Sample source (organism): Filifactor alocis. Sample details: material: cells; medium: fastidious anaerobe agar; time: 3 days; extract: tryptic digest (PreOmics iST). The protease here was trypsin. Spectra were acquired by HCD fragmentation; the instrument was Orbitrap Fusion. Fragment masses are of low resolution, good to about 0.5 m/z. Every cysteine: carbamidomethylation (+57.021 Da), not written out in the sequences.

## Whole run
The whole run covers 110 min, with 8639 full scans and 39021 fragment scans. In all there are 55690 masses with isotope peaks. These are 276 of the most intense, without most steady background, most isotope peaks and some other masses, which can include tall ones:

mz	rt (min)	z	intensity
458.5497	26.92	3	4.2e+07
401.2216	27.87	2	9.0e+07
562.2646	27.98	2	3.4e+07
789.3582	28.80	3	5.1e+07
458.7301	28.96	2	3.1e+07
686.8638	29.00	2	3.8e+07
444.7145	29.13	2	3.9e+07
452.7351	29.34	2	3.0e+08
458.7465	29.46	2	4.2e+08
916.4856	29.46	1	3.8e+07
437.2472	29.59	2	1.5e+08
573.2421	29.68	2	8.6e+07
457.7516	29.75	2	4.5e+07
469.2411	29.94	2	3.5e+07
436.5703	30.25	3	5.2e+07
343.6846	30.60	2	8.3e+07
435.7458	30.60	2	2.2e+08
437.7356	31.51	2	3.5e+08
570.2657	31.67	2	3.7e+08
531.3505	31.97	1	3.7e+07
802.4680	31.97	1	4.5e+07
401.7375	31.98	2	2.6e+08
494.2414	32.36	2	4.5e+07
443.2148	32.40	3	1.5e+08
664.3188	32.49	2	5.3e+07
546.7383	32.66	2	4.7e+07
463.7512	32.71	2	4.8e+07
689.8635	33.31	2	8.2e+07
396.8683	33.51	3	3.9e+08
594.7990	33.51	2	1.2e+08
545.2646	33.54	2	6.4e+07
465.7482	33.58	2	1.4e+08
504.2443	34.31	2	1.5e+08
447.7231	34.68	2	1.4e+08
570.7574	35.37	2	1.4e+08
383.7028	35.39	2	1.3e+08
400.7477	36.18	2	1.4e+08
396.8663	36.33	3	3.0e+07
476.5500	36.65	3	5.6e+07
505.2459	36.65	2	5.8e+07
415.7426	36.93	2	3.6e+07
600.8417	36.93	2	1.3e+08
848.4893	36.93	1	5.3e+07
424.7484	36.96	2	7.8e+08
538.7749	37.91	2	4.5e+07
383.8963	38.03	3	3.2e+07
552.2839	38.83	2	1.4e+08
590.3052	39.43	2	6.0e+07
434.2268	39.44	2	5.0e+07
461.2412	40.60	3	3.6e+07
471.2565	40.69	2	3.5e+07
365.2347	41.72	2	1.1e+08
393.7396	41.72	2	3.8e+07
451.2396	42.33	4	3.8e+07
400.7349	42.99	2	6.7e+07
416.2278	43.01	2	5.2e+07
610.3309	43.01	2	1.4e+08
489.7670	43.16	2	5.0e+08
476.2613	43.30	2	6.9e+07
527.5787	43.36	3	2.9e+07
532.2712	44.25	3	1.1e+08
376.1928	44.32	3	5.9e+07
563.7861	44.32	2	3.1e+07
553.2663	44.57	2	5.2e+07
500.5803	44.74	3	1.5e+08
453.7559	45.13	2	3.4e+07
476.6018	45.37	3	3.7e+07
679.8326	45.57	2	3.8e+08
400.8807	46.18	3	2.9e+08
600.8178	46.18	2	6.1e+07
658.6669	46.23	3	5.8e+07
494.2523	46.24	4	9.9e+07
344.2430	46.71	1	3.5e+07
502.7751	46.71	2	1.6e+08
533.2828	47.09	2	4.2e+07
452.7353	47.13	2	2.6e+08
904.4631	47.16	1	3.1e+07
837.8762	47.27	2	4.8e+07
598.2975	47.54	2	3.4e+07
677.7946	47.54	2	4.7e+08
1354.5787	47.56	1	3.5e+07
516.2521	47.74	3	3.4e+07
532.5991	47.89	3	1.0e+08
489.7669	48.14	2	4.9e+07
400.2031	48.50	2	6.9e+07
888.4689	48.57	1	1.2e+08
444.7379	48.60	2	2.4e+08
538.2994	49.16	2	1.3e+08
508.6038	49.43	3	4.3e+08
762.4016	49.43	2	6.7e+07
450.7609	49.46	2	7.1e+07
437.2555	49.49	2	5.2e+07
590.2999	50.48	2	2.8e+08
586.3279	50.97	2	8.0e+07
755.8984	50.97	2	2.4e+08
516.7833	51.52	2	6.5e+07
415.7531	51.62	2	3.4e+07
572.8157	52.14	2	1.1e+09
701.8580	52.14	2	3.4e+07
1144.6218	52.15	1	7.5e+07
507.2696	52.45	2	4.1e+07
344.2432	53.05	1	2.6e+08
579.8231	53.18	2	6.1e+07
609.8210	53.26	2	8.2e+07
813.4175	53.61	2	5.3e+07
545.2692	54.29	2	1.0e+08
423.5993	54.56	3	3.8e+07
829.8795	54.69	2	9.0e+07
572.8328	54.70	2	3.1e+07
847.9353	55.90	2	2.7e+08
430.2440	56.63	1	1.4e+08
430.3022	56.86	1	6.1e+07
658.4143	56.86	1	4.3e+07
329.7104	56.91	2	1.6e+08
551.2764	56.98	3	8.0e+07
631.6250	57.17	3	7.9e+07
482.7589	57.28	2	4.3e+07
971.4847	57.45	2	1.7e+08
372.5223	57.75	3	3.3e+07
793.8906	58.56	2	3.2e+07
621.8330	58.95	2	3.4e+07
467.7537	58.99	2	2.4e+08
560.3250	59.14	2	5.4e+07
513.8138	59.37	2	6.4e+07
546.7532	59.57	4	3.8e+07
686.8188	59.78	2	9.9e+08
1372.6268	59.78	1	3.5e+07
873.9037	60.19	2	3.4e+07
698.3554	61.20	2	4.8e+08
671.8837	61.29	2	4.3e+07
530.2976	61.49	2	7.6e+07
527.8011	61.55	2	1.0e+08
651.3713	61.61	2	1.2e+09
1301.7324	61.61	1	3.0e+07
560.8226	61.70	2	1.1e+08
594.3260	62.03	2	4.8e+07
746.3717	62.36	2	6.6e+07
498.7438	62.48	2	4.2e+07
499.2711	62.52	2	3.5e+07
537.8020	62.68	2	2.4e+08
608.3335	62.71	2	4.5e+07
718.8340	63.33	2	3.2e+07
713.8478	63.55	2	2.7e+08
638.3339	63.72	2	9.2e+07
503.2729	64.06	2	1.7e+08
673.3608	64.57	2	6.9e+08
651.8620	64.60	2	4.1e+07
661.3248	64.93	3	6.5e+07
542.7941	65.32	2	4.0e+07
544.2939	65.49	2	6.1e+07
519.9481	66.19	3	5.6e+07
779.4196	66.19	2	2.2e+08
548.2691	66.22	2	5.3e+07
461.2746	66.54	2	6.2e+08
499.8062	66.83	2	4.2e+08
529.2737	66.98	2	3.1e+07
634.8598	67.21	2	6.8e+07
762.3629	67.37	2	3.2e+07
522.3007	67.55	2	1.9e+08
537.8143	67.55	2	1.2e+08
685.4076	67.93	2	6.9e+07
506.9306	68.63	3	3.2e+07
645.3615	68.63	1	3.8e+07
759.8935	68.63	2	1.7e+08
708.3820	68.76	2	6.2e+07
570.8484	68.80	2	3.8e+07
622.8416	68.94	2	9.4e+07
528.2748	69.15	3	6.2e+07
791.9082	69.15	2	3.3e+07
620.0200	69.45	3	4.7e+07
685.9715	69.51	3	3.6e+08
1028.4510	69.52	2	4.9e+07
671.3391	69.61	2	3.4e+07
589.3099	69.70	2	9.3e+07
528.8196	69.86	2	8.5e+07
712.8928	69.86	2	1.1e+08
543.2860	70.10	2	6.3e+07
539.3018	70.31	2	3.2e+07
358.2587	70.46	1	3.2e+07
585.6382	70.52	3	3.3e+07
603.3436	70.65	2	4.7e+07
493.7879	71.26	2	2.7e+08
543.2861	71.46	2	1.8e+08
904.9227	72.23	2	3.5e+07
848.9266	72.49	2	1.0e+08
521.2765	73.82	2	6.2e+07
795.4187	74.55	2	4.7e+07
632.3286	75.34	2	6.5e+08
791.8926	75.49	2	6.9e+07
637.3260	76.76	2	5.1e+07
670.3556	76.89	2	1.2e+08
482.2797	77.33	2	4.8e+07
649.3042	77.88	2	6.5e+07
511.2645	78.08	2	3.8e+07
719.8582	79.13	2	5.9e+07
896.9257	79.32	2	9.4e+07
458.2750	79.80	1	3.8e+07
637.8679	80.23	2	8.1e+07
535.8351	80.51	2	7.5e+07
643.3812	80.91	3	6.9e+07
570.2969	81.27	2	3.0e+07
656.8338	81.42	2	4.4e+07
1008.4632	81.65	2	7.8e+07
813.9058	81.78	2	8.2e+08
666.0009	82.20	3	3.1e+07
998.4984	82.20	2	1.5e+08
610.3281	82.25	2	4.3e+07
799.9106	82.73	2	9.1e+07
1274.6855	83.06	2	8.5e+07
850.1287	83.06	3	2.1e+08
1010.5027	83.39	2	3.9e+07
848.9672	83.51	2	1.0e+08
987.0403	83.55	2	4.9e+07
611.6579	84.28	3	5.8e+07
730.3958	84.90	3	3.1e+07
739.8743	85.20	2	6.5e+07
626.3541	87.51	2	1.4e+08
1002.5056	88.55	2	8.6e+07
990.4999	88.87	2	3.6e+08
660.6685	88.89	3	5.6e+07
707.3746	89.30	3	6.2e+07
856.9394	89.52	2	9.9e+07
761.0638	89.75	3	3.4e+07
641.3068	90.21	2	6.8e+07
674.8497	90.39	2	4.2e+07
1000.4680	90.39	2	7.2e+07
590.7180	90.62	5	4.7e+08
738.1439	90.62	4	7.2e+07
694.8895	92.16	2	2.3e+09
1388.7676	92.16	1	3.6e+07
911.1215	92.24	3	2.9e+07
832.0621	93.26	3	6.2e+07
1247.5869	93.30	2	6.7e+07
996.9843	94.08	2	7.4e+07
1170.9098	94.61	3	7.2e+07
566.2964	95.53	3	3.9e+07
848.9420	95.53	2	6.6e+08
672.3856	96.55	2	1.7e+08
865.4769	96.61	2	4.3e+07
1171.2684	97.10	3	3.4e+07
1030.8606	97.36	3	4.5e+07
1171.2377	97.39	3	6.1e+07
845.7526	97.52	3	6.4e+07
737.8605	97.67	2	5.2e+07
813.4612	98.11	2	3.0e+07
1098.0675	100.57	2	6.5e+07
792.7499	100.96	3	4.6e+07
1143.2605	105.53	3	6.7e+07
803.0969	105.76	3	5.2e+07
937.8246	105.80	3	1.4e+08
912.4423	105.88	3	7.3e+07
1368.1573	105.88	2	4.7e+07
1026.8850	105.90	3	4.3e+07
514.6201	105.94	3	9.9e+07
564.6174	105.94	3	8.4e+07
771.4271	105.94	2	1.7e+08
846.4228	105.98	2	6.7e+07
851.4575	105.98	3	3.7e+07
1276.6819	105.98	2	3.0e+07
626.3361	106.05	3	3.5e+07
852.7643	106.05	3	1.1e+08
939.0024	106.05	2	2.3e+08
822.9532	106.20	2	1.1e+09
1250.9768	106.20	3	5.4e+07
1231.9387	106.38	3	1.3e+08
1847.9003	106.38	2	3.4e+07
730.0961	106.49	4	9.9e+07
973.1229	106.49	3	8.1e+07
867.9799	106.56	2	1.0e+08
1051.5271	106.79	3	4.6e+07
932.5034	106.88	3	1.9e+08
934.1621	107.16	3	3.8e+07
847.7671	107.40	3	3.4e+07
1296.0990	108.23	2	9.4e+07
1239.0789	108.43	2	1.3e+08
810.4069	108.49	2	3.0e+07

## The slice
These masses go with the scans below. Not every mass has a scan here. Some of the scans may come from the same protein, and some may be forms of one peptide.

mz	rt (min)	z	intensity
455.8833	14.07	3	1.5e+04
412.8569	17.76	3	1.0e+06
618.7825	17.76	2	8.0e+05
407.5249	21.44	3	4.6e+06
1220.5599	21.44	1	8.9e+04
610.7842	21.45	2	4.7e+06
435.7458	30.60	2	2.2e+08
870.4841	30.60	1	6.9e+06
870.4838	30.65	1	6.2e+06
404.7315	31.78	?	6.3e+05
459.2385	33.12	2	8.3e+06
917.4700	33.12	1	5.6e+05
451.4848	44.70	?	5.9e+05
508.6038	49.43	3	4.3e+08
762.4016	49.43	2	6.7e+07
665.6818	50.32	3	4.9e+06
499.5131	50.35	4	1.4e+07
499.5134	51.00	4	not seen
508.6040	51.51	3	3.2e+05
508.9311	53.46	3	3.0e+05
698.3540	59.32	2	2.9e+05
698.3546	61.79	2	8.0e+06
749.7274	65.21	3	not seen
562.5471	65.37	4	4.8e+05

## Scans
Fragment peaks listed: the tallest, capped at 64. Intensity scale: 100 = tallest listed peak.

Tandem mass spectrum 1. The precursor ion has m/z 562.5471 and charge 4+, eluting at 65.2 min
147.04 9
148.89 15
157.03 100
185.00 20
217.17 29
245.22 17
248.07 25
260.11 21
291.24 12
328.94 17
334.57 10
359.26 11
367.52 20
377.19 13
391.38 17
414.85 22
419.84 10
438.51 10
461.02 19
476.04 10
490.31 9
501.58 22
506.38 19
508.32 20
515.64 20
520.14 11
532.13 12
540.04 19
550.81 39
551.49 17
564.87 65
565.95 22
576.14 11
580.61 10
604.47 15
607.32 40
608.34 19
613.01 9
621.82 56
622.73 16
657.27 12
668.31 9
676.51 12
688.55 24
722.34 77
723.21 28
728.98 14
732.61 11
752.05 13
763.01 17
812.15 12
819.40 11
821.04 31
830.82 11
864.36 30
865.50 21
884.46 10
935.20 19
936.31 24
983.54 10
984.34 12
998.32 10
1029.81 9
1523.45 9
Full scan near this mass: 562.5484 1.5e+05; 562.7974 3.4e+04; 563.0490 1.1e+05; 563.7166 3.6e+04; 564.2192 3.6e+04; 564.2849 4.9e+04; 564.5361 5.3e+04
Labelled peaks: y1 147.04, y2 248.07, y3 377.19, y4 506.38, y6 722.34, y14²⁺ 830.82, y17²⁺ 983.54, y18³⁺ 688.55, b2 185.00, b12²⁺ 657.27, b12³⁺ 438.51, b15²⁺ 821.04, b17²⁺ 936.31, b15-H2O²⁺ 812.15, a2 157.03, y5 or b11²⁺ 607.32, y6 13C 723.21
Rank 1: ALPFGTHKLTFVNVDTEETK (0.99)
Source protein: Copper amine oxidase domain protein (HMPREF0389_01225, D6GSY8)

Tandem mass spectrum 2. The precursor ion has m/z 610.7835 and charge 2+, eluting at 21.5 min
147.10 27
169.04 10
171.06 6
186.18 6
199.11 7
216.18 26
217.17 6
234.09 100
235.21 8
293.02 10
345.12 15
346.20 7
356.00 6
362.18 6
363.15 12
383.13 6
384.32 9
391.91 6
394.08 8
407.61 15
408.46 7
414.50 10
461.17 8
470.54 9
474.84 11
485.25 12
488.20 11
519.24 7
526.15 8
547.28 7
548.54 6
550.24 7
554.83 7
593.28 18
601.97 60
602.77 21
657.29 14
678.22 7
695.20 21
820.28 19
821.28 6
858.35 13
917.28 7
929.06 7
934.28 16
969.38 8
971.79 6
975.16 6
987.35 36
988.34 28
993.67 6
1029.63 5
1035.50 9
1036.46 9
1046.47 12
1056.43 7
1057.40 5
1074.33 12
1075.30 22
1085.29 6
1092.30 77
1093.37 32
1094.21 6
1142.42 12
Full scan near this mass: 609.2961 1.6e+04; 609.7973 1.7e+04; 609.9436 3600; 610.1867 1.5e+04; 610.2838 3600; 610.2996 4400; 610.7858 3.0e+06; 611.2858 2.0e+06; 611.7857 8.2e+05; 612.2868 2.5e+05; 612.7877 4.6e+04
Labelled peaks: y1 147.10, y2 234.09, y3 363.15, y4 526.15, y5 657.29, y6 820.28, y7 934.28, y8 1035.50, y9 1092.30, b2 186.18, b6 695.20, b7 858.35, b8 987.35, b9 1074.33, y3-H2O 345.12, y7-NH3 917.28, y9-NH3 1075.30, b2-NH3 169.04, b4-H2O 383.13, b6-NH3 678.22, b8-H2O 969.38, b9-H2O 1056.43, prec-H2O²⁺ 601.97, y6 13C 821.28, b8 13C 988.34, y9 13C 1093.37
Rank 1: KGTNYMYESK (0.99)
Source protein: Copper amine oxidase domain protein (HMPREF0389_01225, D6GSY8)

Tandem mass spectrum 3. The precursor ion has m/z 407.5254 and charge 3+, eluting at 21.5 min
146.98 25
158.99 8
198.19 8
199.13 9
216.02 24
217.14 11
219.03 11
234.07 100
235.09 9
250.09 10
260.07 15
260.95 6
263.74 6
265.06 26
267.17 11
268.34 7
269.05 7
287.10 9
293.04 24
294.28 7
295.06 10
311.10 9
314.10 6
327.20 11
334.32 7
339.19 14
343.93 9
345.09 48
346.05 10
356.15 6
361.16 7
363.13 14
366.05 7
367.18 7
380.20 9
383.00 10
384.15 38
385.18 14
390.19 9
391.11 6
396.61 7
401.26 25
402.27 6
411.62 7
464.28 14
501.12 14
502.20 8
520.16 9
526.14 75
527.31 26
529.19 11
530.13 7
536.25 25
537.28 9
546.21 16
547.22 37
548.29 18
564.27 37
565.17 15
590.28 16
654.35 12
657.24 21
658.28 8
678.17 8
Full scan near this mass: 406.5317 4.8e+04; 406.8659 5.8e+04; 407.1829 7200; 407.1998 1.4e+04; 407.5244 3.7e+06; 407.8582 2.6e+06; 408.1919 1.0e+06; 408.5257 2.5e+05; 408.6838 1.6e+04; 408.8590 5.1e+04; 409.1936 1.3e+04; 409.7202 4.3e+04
Same neutral mass as scan 2, in a different charge state and at about the same time. Recurring here: that scan's y1, y2, y3, y4 and y5.
Labelled peaks: y1 146.98, y2 234.07, y3 363.13, y4 526.14, y4²⁺ 263.74, y5 657.24, y9²⁺ 547.22, b3 287.10, b4 401.26, b5 564.27, y3-H2O 345.09, b3-H2O 269.05, b4-NH3 384.15, b4 13C 402.27, y4 13C 527.31, b5 13C 565.17, y5 13C 658.28
Rank 1: KGTNYMYESK (0.99)
Source protein: Copper amine oxidase domain protein (HMPREF0389_01225, D6GSY8)

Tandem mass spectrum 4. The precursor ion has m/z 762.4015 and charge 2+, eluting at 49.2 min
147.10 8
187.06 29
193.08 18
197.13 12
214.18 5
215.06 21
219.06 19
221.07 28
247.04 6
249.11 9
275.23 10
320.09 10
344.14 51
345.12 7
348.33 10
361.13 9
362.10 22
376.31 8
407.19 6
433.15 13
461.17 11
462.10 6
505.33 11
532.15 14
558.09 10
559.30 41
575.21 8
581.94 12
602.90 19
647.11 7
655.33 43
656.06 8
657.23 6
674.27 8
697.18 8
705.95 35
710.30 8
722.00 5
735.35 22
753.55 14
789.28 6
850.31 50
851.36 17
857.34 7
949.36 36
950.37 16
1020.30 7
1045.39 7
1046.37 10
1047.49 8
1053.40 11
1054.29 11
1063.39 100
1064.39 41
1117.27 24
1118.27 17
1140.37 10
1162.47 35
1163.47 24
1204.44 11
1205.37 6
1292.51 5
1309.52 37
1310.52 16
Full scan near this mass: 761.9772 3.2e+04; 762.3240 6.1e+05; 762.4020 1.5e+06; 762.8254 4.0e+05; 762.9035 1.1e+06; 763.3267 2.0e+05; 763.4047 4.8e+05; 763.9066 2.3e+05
Labelled peaks: y1 147.10, y2 275.23, y3 376.31, y4 505.33, y6 735.35, y7 850.31, y8 949.36, y9 1063.39, y9²⁺ 532.15, y10 1162.47, y10²⁺ 581.94, y11 1309.52, y11²⁺ 655.33, y12²⁺ 705.95, b2 215.06, b3 362.10, b4 461.17, b5 575.21, b6 674.27, b7 789.28, y9-H2O 1045.39, y9-NH3 1046.37, y11-NH3 1292.51, b2-H2O 197.13, b3-H2O 344.14, b5-NH3 558.09, a2 187.06, a4 433.15, prec-H2O²⁺ 753.55, y7 13C 851.36, y8 13C 950.37, y9-NH3 13C 1047.49, y9 13C 1064.39, y10 13C 1163.47, y11 13C 1310.52
Rank 1: LTFVNVDTEETKK (0.99)
Source protein: Copper amine oxidase domain protein (HMPREF0389_01225, D6GSY8)

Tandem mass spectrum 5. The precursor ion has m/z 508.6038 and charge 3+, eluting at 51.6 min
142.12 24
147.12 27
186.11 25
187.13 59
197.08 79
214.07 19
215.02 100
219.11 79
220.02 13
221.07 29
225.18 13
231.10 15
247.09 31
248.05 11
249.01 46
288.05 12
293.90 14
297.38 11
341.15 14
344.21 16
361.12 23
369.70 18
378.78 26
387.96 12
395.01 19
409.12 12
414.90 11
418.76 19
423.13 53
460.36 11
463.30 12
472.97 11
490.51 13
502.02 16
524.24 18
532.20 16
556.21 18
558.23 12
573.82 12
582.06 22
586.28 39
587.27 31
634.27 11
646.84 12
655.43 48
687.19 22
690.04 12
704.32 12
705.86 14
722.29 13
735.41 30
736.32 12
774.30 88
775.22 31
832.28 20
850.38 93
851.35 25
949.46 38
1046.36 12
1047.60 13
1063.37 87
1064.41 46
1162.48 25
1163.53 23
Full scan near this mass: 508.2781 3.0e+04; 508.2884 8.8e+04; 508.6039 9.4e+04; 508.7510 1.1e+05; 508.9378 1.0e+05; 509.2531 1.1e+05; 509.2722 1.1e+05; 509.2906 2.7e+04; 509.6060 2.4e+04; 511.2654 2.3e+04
Same neutral mass as scan 4, at another charge, but 2 min later. Shared peaks include that scan's y7, y8, y9, y9²⁺, y10, y10²⁺, y11²⁺ and y12²⁺.
Labelled peaks: y1 147.12, y5 634.27, y6 735.41, y7 850.38, y8 949.46, y9 1063.37, y9²⁺ 532.20, y10 1162.48, y10²⁺ 582.06, y11²⁺ 655.43, y12²⁺ 705.86, b2 215.02, b2-H2O 197.08, b3-H2O 344.21, b5-NH3 558.23, a2 187.13, y6 13C 736.32, y7 13C 851.35, y9 13C 1064.41, y10 13C 1163.53
Rank 1: LTFVNVDTEETKK (0.99)
Source protein: Copper amine oxidase domain protein (HMPREF0389_01225, D6GSY8)

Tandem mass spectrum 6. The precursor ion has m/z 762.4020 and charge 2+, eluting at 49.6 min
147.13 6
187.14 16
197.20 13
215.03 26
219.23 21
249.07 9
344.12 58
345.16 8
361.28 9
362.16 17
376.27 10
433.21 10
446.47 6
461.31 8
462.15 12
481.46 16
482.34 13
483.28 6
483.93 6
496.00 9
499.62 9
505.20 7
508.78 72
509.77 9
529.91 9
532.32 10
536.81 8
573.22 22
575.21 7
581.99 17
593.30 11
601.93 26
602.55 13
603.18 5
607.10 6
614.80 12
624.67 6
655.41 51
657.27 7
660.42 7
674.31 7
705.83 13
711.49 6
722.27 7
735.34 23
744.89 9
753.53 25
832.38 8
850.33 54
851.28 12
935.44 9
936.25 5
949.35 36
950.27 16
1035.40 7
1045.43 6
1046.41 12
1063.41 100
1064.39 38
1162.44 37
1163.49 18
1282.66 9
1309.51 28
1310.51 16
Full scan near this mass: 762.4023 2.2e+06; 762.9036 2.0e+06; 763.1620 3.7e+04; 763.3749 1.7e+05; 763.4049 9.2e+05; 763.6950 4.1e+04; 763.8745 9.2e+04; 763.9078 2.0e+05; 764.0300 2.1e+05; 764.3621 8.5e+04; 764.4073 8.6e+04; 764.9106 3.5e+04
The same neutral mass as scan 5, at another charge, but 2 min earlier. Shared peaks include that scan's y7, y8, y9, y9²⁺, y10, y10²⁺, y11²⁺ and y12²⁺.
Labelled peaks: y1 147.13, y3 376.27, y4 505.20, y6 735.34, y7 850.33, y8 949.35, y9 1063.41, y9²⁺ 532.32, y10 1162.44, y10²⁺ 581.99, y11 1309.51, y11²⁺ 655.41, y12²⁺ 705.83, b2 215.03, b3 362.16, b4 461.31, b5 575.21, b6 674.31, y7-H2O 832.38, y9-H2O 1045.43, y9-NH3 1046.41, b3-H2O 344.12, b6-NH3 657.27, a2 187.14, a4 433.21, prec-H2O²⁺ 753.53, y7 13C 851.28, y8 13C 950.27, y9 13C 1064.39, y10 13C 1163.49, y11 13C 1310.51
Rank 1: LTFVNVDTEETKK (0.99)
Source protein: Copper amine oxidase domain protein (HMPREF0389_01225, D6GSY8)

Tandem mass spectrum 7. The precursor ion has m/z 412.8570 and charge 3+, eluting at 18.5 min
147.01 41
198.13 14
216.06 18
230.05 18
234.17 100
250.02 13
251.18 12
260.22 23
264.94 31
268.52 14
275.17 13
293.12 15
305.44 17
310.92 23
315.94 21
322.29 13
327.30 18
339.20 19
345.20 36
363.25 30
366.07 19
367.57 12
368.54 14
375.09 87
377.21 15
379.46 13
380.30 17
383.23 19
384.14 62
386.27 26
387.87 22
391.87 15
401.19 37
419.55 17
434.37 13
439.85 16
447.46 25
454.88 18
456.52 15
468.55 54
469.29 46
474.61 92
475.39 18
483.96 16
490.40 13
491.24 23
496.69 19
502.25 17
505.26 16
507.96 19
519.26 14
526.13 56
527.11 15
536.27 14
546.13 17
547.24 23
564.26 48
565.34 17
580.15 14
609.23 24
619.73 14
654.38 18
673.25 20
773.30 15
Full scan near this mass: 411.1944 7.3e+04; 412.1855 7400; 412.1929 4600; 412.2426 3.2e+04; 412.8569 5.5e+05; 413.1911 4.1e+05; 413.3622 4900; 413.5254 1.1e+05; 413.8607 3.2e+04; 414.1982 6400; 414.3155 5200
Relative to scan 3, the neutral mass is about 15.99 Da heavier. Shared peaks include scan 3's b4, b5, y1, y2 and y3. Moved by the same mass: that scan's y5 to 673.25.
Labelled peaks: y1 147.01, y2 234.17, y3 363.25, y5 673.25, b4 401.19, b5 564.26, b8²⁺ 502.25, y3-H2O 345.20, b4-NH3 384.14, y8²⁺ or y4 526.13, b5 13C 565.34
Rank 1: KGTNYM[Oxidation]YESK (0.99)
Source protein: Copper amine oxidase domain protein (HMPREF0389_01225, D6GSY8)

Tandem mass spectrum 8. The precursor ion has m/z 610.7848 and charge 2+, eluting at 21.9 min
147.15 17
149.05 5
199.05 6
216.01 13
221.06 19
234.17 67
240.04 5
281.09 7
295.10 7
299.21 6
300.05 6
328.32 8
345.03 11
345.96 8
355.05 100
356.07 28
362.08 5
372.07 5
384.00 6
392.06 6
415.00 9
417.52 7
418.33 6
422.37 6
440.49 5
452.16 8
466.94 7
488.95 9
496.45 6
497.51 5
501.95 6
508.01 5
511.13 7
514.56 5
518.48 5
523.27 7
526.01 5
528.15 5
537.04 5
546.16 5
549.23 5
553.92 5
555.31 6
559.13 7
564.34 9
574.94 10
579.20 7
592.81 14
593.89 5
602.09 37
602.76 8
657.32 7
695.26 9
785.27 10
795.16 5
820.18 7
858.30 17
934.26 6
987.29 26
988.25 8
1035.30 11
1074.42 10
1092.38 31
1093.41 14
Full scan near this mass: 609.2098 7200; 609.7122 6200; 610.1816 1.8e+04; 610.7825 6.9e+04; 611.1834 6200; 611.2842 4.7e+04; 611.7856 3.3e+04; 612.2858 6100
Same neutral mass as scan 3, at another charge and at about the same time. Shared peaks include that scan's b5, y1, y2, y4 and y5.
Labelled peaks: y1 147.15, y2 234.17, y4 526.01, y5 657.32, y6 820.18, y7 934.26, y8 1035.30, y9 1092.38, b5 564.34, b6 695.26, b7 858.30, b8 987.29, b9 1074.42, y2-H2O 216.01, y3-H2O 345.03, b4-NH3 384.00, b5-H2O 546.16, prec-H2O²⁺ 602.09, prec-NH3²⁺ 602.76, b8 13C 988.25, y9 13C 1093.41
Rank 1: KGTNYMYESK (0.99)
Source protein: Copper amine oxidase domain protein (HMPREF0389_01225, D6GSY8)

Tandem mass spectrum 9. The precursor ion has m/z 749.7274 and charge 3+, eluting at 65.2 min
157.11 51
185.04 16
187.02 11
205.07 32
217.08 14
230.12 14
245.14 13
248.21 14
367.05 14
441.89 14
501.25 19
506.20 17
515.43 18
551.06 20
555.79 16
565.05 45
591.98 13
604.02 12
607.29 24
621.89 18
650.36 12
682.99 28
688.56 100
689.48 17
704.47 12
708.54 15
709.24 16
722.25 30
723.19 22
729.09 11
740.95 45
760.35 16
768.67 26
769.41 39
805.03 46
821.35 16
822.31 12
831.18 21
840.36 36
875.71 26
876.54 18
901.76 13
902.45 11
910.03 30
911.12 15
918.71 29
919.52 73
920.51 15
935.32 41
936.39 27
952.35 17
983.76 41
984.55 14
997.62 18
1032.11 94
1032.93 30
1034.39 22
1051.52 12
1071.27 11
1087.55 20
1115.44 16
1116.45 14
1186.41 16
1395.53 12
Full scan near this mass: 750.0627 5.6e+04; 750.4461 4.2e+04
The same neutral mass as scan 1, at another charge and at about the same time. Recurring here: that scan's b2, y2, y4, y6, y14²⁺, y17²⁺ and y18³⁺.
Labelled peaks: y2 248.21, y4 506.20, y6 722.25, y7 821.35, y8 935.32, y9 1034.39, y12 1395.53, y14²⁺ 831.18, y16²⁺ 910.03, y17²⁺ 983.76, y18²⁺ 1032.11, y18³⁺ 688.56, b2 185.04, b19²⁺ 1051.52, y2-H2O 230.12, a2 157.11, y5 or b11²⁺ 607.29, y8 13C 936.39
Rank 1: ALPFGTHKLTFVNVDTEETK (0.99)
Source protein: Copper amine oxidase domain protein (HMPREF0389_01225, D6GSY8)

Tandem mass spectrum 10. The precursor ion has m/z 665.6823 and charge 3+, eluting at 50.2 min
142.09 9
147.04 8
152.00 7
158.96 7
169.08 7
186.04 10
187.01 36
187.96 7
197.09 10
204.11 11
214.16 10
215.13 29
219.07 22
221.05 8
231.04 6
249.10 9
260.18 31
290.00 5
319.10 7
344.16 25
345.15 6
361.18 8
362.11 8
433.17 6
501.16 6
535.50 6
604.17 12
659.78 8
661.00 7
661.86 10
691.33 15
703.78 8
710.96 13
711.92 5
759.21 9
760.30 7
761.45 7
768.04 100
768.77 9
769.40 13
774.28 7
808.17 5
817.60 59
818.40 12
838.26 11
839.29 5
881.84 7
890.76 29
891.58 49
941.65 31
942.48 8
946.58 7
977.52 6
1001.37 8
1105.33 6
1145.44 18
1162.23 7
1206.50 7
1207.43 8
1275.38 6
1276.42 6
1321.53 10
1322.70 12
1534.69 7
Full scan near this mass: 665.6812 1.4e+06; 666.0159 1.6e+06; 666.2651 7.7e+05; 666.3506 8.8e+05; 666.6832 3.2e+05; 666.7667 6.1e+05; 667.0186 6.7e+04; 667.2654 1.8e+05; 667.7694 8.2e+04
Relative to scan 5, the neutral mass is about 471.24 Da heavier. The peaks in common include scan 5's b2 and y1. Moved by the same mass, divided by the ion's charge: scan 5's y6 to 1206.50 (y10 here), y7 to 1321.53 (y11 here), y9 to 1534.69 (y13 here), y9²⁺ to 768.04 (y13²⁺ here), y10²⁺ to 817.60 (y14²⁺ here).
Labelled peaks: y1 147.04, y2 260.18, y10 1206.50, y10²⁺ 604.17, y11 1321.53, y12²⁺ 710.96, y13 1534.69, y13²⁺ 768.04, y14²⁺ 817.60, y16²⁺ 941.65, b2 215.13, b2-H2O 197.09, b3-H2O 344.16, b9-H2O²⁺ 501.16, a2 187.01, y13-H2O²⁺ or y13-NH3²⁺ 759.21, prec-H2O³⁺ 659.78
Rank 1: LTFVNVDTEETKKDDIK (0.99)
Source protein: Copper amine oxidase domain protein (HMPREF0389_01225, D6GSY8)

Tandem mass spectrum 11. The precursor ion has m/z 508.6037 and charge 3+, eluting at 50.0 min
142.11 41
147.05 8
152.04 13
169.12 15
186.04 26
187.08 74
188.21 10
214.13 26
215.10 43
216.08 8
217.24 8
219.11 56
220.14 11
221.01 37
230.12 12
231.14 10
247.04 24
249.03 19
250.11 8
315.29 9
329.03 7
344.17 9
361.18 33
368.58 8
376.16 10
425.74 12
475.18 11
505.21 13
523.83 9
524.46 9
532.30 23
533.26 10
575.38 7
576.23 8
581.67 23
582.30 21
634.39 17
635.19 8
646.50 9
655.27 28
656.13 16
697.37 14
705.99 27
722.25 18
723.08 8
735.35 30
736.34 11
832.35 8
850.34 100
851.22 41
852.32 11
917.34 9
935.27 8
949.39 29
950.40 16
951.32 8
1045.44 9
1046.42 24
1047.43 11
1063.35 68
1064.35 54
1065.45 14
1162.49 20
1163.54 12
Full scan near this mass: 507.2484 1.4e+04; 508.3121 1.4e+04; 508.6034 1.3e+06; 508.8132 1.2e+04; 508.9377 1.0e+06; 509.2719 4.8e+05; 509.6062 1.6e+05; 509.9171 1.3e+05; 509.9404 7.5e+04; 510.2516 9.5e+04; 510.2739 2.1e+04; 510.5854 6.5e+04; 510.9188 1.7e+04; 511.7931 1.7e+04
The same neutral mass as scan 6, in a different charge state and at about the same time. Recurring here: that scan's y7, y8, y9, y9²⁺, y10, y10²⁺, y11²⁺ and y12²⁺.
Labelled peaks: y1 147.05, y3 376.16, y4 505.21, y5 634.39, y6 735.35, y7 850.34, y7²⁺ 425.74, y8 949.39, y8²⁺ 475.18, y9 1063.35, y9²⁺ 532.30, y10 1162.49, y10²⁺ 581.67, y11²⁺ 655.27, y12²⁺ 705.99, b2 215.10, b5 575.38, y7-H2O 832.35, y9-H2O 1045.44, y9-NH3 1046.42, b3-H2O 344.17, a2 187.08, y6 13C 736.34, y7 13C 851.22, y8 13C 950.40, y9-NH3 13C 1047.43, y9 13C 1064.35, y10 13C 1163.54
Rank 1: LTFVNVDTEETKK (0.99)
Source protein: Copper amine oxidase domain protein (HMPREF0389_01225, D6GSY8)

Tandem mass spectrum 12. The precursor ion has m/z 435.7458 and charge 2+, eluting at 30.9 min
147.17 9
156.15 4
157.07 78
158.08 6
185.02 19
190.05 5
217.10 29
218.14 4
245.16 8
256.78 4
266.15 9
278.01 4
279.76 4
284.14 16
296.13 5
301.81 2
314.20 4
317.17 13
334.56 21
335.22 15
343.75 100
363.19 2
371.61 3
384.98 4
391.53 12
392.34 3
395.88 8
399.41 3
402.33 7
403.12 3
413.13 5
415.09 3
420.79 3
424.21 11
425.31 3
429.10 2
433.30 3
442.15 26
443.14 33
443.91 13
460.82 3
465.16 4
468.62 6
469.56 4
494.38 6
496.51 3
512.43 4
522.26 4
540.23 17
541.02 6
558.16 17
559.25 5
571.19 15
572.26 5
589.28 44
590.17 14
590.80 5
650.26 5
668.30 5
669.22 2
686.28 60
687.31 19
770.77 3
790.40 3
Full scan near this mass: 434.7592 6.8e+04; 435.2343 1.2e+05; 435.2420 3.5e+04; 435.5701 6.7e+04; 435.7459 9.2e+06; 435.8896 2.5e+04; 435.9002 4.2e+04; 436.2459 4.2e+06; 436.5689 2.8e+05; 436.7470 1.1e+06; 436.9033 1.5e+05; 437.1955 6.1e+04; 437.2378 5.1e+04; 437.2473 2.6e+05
Labelled peaks: y1 147.17, y2 284.14, y4 442.15, y5 589.28, y6 686.28, y6²⁺ 343.75, b2 185.02, b4 429.10, y2-H2O 266.15, y4-H2O 424.21, y5-H2O 571.19, y6-H2O 668.30, a2 157.07, y4-H2O 13C 425.31, y5 13C 590.17, y6 13C 687.31
Rank 1: ALPFGTHK (0.99)
Source protein: Copper amine oxidase domain protein (HMPREF0389_01225, D6GSY8)

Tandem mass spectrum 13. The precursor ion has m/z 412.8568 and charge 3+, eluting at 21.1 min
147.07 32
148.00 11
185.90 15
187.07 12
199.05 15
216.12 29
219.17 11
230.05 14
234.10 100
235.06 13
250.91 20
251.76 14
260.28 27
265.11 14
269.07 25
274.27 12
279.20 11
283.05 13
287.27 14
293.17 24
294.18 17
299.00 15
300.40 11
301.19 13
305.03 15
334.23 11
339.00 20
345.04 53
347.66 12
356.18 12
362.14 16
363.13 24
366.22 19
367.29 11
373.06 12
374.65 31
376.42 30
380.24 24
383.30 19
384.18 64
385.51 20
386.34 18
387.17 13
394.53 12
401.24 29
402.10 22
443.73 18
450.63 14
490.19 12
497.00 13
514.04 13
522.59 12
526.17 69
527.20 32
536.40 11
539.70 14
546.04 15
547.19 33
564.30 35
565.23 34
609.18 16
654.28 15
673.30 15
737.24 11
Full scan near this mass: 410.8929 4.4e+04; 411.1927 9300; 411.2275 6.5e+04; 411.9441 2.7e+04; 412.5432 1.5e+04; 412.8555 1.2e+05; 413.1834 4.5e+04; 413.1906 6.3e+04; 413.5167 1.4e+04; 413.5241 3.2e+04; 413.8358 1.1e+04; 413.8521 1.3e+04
The same precursor as scan 7, but 3 min later. Shared peaks include that scan's b4, b5, y1, y2, y3 and y5.
Labelled peaks: y1 147.07, y2 234.10, y3 363.13, y4 526.17, y5 673.30, b4 401.24, b5 564.30, b6²⁺ 356.18, y2-H2O 216.12, b4-NH3 384.18, y4 13C 527.20
Rank 1: KGTNYM[Oxidation]YESK (0.99)
Source protein: Copper amine oxidase domain protein (HMPREF0389_01225, D6GSY8)

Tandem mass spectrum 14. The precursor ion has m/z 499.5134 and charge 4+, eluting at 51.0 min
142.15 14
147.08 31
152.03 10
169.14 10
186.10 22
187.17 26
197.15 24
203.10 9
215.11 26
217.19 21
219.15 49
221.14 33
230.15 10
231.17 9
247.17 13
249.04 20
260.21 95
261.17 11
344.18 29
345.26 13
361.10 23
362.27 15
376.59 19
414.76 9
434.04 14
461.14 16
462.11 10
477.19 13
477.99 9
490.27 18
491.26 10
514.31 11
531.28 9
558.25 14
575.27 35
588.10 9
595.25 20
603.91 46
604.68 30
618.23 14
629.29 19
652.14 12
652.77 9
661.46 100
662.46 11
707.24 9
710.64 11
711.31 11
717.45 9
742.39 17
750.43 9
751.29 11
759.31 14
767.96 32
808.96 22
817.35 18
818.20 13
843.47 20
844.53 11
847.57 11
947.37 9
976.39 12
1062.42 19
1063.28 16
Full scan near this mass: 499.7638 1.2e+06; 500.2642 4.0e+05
The same neutral mass as scan 10, at another charge. Shared peaks include that scan's b2, y1, y2, y10²⁺, y12²⁺, y13²⁺ and y14²⁺.
Labelled peaks: y1 147.08, y2 260.21, y4 490.27, y5 618.23, y7 847.57, y10²⁺ 603.91, y11²⁺ 661.46, y12²⁺ 711.31, y13²⁺ 767.96, y14²⁺ 817.35, b2 215.11, b5 575.27, b3-H2O 344.18, b5-NH3 558.25, a2 187.17
Rank 1: LTFVNVDTEETKKDDIK (0.99)
Source protein: Copper amine oxidase domain protein (HMPREF0389_01225, D6GSY8)

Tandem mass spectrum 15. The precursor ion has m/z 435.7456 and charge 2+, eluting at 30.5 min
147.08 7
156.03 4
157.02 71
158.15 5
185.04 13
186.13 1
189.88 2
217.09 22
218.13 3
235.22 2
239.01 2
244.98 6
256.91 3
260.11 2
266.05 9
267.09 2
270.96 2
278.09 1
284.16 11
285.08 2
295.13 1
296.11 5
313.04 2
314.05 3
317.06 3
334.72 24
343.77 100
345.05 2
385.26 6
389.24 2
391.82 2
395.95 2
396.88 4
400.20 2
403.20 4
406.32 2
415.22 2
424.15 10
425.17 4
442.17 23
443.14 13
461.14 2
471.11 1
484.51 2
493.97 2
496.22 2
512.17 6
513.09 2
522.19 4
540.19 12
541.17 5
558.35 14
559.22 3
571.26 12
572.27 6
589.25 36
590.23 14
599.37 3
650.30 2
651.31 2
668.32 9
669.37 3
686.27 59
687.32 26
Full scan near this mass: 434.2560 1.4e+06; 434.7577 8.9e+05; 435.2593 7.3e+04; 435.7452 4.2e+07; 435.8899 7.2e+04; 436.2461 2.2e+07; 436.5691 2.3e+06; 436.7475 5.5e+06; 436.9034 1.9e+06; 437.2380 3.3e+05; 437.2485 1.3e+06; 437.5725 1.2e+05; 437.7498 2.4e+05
The same precursor as scan 12 and at about the same time. The peaks in common include that scan's b2, y1, y2, y4, y5, y6 and y6²⁺.
Labelled peaks: y1 147.08, y2 284.16, y3 385.26, y4 442.17, y5 589.25, y6 686.27, y6²⁺ 343.77, y7²⁺ 400.20, b2 185.04, y2-H2O 266.05, y4-H2O 424.15, y5-H2O 571.26, y6-H2O 668.32, y6-H2O²⁺ 334.72, a2 157.02, y5 13C 590.23, y6 13C 687.32
Rank 1: ALPFGTHK (0.99)
Source protein: Copper amine oxidase domain protein (HMPREF0389_01225, D6GSY8)

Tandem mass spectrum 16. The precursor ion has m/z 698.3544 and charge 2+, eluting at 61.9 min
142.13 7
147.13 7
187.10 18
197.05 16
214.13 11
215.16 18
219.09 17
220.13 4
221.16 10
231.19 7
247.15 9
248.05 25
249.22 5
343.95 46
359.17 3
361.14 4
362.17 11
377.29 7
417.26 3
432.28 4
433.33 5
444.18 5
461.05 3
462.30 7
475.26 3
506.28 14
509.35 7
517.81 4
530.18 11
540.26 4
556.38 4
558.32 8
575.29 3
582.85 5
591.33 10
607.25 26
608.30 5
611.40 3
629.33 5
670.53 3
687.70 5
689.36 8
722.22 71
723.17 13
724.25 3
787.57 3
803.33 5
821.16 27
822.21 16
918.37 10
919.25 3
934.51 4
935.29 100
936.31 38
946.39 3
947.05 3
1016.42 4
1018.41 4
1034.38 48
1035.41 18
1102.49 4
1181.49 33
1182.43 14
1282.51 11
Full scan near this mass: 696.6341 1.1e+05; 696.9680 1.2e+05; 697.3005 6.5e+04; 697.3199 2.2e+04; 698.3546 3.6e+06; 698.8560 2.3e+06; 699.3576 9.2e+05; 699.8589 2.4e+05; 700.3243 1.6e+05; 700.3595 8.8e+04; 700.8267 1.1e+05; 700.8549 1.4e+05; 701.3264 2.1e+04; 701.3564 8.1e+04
Relative to scan 4, the neutral mass is about 128.09 Da lighter. Recurring here: that scan's b2, b3, b4, b5 and y1. Moved by the same mass: scan 4's y3 to 248.05 (y2 here), y6 to 607.25 (y5 here), y7 to 722.22 (y6 here), y8 to 821.16 (y7 here), y9 to 935.29 (y8 here).
Labelled peaks: y1 147.13, y2 248.05, y4 506.28, y5 607.25, y6 722.22, y7 821.16, y8 935.29, y9 1034.38, y9²⁺ 517.81, y10 1181.49, y10²⁺ 591.33, y11 1282.51, b2 215.16, b3 362.17, b4 461.05, b5 575.29, y3-H2O 359.17, y7-H2O 803.33, y8-NH3 918.37, y9-H2O 1016.42, b2-H2O 197.05, b4-NH3 444.18, b5-NH3 558.32, a2 187.10, a4 433.33, prec-H2O²⁺ 689.36, y5 13C 608.30, y6 13C 723.17, y7 13C 822.21, y8-NH3 13C 919.25, y8 13C 936.31, y9 13C 1035.41, y10 13C 1182.43
Rank 1: LTFVNVDTEETK (0.99)
Source protein: Copper amine oxidase domain protein (HMPREF0389_01225, D6GSY8)

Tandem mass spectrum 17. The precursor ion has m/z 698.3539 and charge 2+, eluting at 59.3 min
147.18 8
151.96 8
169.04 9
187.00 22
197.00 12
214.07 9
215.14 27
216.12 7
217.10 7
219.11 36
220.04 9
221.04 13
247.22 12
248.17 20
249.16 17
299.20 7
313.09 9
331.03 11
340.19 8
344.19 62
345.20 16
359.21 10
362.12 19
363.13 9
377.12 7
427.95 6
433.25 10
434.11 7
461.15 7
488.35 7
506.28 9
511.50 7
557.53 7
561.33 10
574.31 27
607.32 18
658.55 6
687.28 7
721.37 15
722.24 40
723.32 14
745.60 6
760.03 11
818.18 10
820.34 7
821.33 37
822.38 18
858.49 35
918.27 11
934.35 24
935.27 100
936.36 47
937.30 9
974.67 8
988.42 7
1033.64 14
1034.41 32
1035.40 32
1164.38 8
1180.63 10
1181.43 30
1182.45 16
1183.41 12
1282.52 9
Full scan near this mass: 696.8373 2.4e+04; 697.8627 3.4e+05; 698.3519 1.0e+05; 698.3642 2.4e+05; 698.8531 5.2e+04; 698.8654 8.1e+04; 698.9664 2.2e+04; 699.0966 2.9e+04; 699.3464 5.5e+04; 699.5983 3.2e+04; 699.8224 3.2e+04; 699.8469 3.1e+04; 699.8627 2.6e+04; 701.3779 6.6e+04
Same precursor as scan 16, but 3 min earlier. Shared peaks include scan 16's y4, y5, y6, y7, y8, y9, y10 and y11.
Labelled peaks: y1 147.18, y2 248.17, y3 377.12, y4 506.28, y5 607.32, y6 722.24, y7 821.33, y8 935.27, y9 1034.41, y10 1181.43, y11 1282.52, b2 215.14, b3 362.12, b4 461.15, y3-H2O 359.21, y4-H2O 488.35, y8-NH3 918.27, y10-NH3 1164.38, b2-H2O 197.00, b3-H2O 344.19, a2 187.00, a4 433.25, y6 13C 723.32, y7 13C 822.38, y8 13C 936.36, y10 13C 1182.45
Rank 1: LTFVNVDTEETK (0.99)
Source protein: Copper amine oxidase domain protein (HMPREF0389_01225, D6GSY8)

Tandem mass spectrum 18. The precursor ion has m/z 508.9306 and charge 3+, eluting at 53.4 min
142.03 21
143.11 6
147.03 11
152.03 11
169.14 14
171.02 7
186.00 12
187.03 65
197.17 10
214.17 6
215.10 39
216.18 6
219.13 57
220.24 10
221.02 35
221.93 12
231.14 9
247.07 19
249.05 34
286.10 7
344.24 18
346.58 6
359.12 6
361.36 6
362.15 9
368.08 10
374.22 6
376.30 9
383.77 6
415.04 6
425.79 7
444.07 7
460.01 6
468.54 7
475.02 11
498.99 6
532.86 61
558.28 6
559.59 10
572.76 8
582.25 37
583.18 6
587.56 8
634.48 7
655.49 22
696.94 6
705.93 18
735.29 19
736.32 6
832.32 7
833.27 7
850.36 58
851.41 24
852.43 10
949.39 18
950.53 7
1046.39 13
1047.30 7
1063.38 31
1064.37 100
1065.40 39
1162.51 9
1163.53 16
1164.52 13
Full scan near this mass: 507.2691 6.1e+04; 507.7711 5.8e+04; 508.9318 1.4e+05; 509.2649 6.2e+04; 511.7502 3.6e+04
Compared with scan 5, the neutral mass is about 0.98 Da heavier. Shared peaks include that scan's b2, y1, y6, y7, y8 and y10²⁺.
Labelled peaks: y1 147.03, y3 376.30, y6 735.29, y6²⁺ 368.08, y7 850.36, y7²⁺ 425.79, y8 949.39, y8²⁺ 475.02, y9 1064.37, y9²⁺ 532.86, y10 1163.53, y10²⁺ 582.25, b2 215.10, b3 362.15, b4²⁺ 231.14, y7-H2O 832.32, y9-H2O 1046.39, b5-H2O 558.28, a2 187.03, y6 13C 736.32, y7 13C 851.41, y8 13C 950.53, y9-H2O 13C 1047.30, y9 13C 1065.40, y10 13C 1164.52
Rank 1: LTFVN[Deamidated]VDTEETKK (0.98)
Source protein: Copper amine oxidase domain protein (HMPREF0389_01225, D6GSY8)

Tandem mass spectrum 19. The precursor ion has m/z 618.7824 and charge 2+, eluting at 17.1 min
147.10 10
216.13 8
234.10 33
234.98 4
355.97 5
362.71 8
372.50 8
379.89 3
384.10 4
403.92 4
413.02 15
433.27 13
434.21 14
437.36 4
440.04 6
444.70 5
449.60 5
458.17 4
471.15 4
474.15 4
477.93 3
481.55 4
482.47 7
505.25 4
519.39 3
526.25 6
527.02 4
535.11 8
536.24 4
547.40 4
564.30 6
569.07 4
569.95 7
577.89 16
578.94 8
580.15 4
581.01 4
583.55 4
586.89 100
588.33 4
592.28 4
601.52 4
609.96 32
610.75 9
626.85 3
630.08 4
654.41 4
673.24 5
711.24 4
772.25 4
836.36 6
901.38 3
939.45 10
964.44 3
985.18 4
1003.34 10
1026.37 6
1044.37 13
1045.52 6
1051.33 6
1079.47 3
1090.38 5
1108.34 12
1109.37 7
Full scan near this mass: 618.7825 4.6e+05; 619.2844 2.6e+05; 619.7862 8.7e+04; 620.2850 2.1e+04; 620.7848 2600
The same neutral mass as scan 7, at another charge. Shared peaks include that scan's b5, y1, y2 and y5.
Labelled peaks: y1 147.10, y2 234.10, y5 673.24, y6 836.36, y8 1051.33, y9 1108.34, b5 564.30, b6 711.24, b8 1003.34, y2-H2O 216.13, b4-NH3 384.10, prec-H2O²⁺ 609.96, y9 13C 1109.37
Rank 1: KGTNYM[Oxidation]YESK (0.99)
Source protein: Copper amine oxidase domain protein (HMPREF0389_01225, D6GSY8)

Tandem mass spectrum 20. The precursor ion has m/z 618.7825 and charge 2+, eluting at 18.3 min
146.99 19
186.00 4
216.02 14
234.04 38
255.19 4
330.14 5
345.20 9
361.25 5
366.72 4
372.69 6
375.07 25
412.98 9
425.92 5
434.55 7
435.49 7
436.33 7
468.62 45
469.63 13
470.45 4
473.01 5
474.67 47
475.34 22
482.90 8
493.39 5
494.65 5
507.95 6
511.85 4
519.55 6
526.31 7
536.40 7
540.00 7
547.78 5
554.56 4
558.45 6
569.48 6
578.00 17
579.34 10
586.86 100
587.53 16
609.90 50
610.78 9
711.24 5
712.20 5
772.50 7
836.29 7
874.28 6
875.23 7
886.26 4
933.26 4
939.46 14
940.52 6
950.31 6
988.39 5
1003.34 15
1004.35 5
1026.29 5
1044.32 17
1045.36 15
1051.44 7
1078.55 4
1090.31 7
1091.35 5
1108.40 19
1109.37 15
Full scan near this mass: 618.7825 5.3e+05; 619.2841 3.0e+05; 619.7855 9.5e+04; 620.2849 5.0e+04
The same precursor as scan 19. The peaks in common include scan 19's b6, b8, y1, y2, y6, y8 and y9.
Labelled peaks: y1 146.99, y2 234.04, y6 836.29, y7 950.31, y8 1051.44, y9 1108.40, b2 186.00, b6 711.24, b7 874.28, b8 1003.34, y2-H2O 216.02, y3-H2O 345.20, y7-NH3 933.26, prec-H2O²⁺ 609.90, b8 13C 1004.35, y9 13C 1109.37
Rank 1: KGTNYM[Oxidation]YESK (0.99)
Source protein: Copper amine oxidase domain protein (HMPREF0389_01225, D6GSY8)

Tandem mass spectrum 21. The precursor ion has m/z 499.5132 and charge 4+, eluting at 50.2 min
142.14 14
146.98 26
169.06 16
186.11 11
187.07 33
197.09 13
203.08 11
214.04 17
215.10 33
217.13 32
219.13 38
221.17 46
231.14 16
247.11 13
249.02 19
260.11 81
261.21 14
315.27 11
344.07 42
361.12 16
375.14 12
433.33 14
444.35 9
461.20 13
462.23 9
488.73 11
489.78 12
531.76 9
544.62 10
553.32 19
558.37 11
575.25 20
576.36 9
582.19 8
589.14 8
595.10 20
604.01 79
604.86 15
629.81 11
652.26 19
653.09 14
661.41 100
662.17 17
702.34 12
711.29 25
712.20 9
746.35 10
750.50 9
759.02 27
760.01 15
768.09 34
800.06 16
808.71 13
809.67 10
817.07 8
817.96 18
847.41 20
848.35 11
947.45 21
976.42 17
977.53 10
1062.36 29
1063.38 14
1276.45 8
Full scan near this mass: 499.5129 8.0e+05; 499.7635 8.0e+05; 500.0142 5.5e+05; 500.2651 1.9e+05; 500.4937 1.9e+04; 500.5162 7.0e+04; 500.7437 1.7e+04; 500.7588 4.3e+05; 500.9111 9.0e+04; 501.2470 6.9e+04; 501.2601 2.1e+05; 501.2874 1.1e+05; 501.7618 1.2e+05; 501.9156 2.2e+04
The same precursor as scan 14. The peaks in common include that scan's b5, y1, y2, y7, y10²⁺, y11²⁺, y12²⁺ and y13²⁺.
Labelled peaks: y1 146.98, y2 260.11, y3 375.14, y6 746.35, y7 847.41, y8 976.42, y8²⁺ 488.73, y9²⁺ 553.32, y10²⁺ 604.01, y11²⁺ 661.41, y12²⁺ 711.29, y13²⁺ 768.09, b2 215.10, b4 461.20, b5 575.25, y11-H2O²⁺ 652.26, b2-H2O 197.09, b3-H2O 344.07, a2 187.07, b5 13C 576.36, y7 13C 848.35, y8 13C 977.53
Rank 1: LTFVNVDTEETKKDDIK (0.99)
Source protein: Copper amine oxidase domain protein (HMPREF0389_01225, D6GSY8)

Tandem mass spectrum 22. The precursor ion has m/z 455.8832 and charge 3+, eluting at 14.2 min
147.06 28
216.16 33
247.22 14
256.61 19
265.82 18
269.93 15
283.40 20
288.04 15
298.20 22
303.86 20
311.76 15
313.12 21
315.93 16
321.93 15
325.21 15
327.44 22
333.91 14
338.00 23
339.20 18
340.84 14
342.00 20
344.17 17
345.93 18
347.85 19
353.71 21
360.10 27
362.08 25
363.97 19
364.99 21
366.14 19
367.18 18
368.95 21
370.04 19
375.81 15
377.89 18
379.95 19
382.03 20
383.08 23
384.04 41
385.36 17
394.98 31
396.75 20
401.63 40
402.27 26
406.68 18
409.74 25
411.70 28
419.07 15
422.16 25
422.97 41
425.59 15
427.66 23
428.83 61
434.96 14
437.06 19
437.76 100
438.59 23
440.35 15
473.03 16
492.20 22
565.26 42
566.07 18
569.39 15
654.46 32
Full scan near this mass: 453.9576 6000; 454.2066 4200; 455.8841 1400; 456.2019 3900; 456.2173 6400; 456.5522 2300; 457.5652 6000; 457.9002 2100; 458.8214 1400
Labelled peaks: y1 147.06, y5 654.46, y6²⁺ 401.63, b4 402.27, b5 565.26, b5²⁺ 283.40, b5 13C 566.07
Rank 1: KGTN[Deamidated]YM[Oxidation]YESKK (0.65)
Source protein: Copper amine oxidase domain protein (HMPREF0389_01225, D6GSY8), if the peptide is right

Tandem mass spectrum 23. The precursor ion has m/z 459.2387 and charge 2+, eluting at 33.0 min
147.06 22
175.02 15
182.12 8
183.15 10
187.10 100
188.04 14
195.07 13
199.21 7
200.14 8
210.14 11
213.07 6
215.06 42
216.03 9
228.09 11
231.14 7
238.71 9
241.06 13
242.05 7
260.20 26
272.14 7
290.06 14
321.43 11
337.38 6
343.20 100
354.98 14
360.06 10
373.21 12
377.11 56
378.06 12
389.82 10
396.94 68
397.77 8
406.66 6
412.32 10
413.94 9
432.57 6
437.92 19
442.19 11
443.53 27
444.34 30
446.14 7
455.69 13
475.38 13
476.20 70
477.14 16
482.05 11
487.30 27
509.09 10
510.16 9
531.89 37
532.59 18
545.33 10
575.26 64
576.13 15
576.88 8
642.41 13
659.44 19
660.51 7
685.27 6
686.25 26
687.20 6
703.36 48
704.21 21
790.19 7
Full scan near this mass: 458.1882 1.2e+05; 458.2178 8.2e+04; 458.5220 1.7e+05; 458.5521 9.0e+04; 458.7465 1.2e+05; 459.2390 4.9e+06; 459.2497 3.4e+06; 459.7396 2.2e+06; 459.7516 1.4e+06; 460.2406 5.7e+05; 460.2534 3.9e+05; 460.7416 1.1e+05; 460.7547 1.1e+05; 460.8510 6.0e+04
Labelled peaks: y1 175.02, y2 290.06, y3 377.11, y4 476.20, y4²⁺ 238.71, y5 575.26, y6 703.36, b2 215.06, b3 343.20, b4 442.19, y2-H2O 272.14, y3-NH3 360.06, y6-H2O 685.27, y6-NH3 686.25, a2 187.10, y3 13C 378.06, y4 13C 477.14, y5 13C 576.13, y6-NH3 13C 687.20, y6 13C 704.21
Rank 1: DVQVVSN[Deamidated]R (0.98)
Source protein: Copper amine oxidase domain protein (HMPREF0389_01225, D6GSY8)

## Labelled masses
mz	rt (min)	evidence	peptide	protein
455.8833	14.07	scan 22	KGTN[Deamidated]YM[Oxidation]YESKK (uncertain)	Copper amine oxidase domain protein (D6GSY8), if the peptide is right
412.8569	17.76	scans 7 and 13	KGTNYM[Oxidation]YESK	Copper amine oxidase domain protein (D6GSY8)
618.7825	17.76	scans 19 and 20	KGTNYM[Oxidation]YESK	Copper amine oxidase domain protein (D6GSY8)
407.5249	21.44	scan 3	KGTNYMYESK	Copper amine oxidase domain protein (D6GSY8)
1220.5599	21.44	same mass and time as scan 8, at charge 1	KGTNYMYESK	Copper amine oxidase domain protein (D6GSY8)
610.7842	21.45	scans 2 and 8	KGTNYMYESK	Copper amine oxidase domain protein (D6GSY8)
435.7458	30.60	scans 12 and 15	ALPFGTHK	Copper amine oxidase domain protein (D6GSY8)
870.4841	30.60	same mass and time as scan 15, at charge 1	ALPFGTHK	Copper amine oxidase domain protein (D6GSY8)
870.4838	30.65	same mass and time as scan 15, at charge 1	ALPFGTHK	Copper amine oxidase domain protein (D6GSY8)
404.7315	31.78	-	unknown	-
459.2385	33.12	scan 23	DVQVVSN[Deamidated]R	Copper amine oxidase domain protein (D6GSY8)
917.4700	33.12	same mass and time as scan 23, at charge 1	DVQVVSN[Deamidated]R	Copper amine oxidase domain protein (D6GSY8)
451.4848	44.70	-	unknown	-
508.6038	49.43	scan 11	LTFVNVDTEETKK	Copper amine oxidase domain protein (D6GSY8)
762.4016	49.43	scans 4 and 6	LTFVNVDTEETKK	Copper amine oxidase domain protein (D6GSY8)
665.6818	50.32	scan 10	LTFVNVDTEETKKDDIK	Copper amine oxidase domain protein (D6GSY8)
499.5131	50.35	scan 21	LTFVNVDTEETKKDDIK	Copper amine oxidase domain protein (D6GSY8)
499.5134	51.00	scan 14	LTFVNVDTEETKKDDIK	Copper amine oxidase domain protein (D6GSY8)
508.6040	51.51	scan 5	LTFVNVDTEETKK	Copper amine oxidase domain protein (D6GSY8)
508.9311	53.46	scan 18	LTFVN[Deamidated]VDTEETKK	Copper amine oxidase domain protein (D6GSY8)
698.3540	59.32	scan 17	LTFVNVDTEETK	Copper amine oxidase domain protein (D6GSY8)
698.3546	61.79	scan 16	LTFVNVDTEETK	Copper amine oxidase domain protein (D6GSY8)
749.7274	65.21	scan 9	ALPFGTHKLTFVNVDTEETK	Copper amine oxidase domain protein (D6GSY8)
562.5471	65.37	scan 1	ALPFGTHKLTFVNVDTEETK	Copper amine oxidase domain protein (D6GSY8)

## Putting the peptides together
- Scans 1, 2, 3, 4, 5, 6, 7, 8, 9, 10, 11, 12, 13, 14, 15, 16, 17, 18, 19, 20, 21 and 23: 7 peptides of Copper amine oxidase domain protein (HMPREF0389_01225, D6GSY8). These scans cover residues 514-556 of its 732 residues. Scan 22 may belong here too.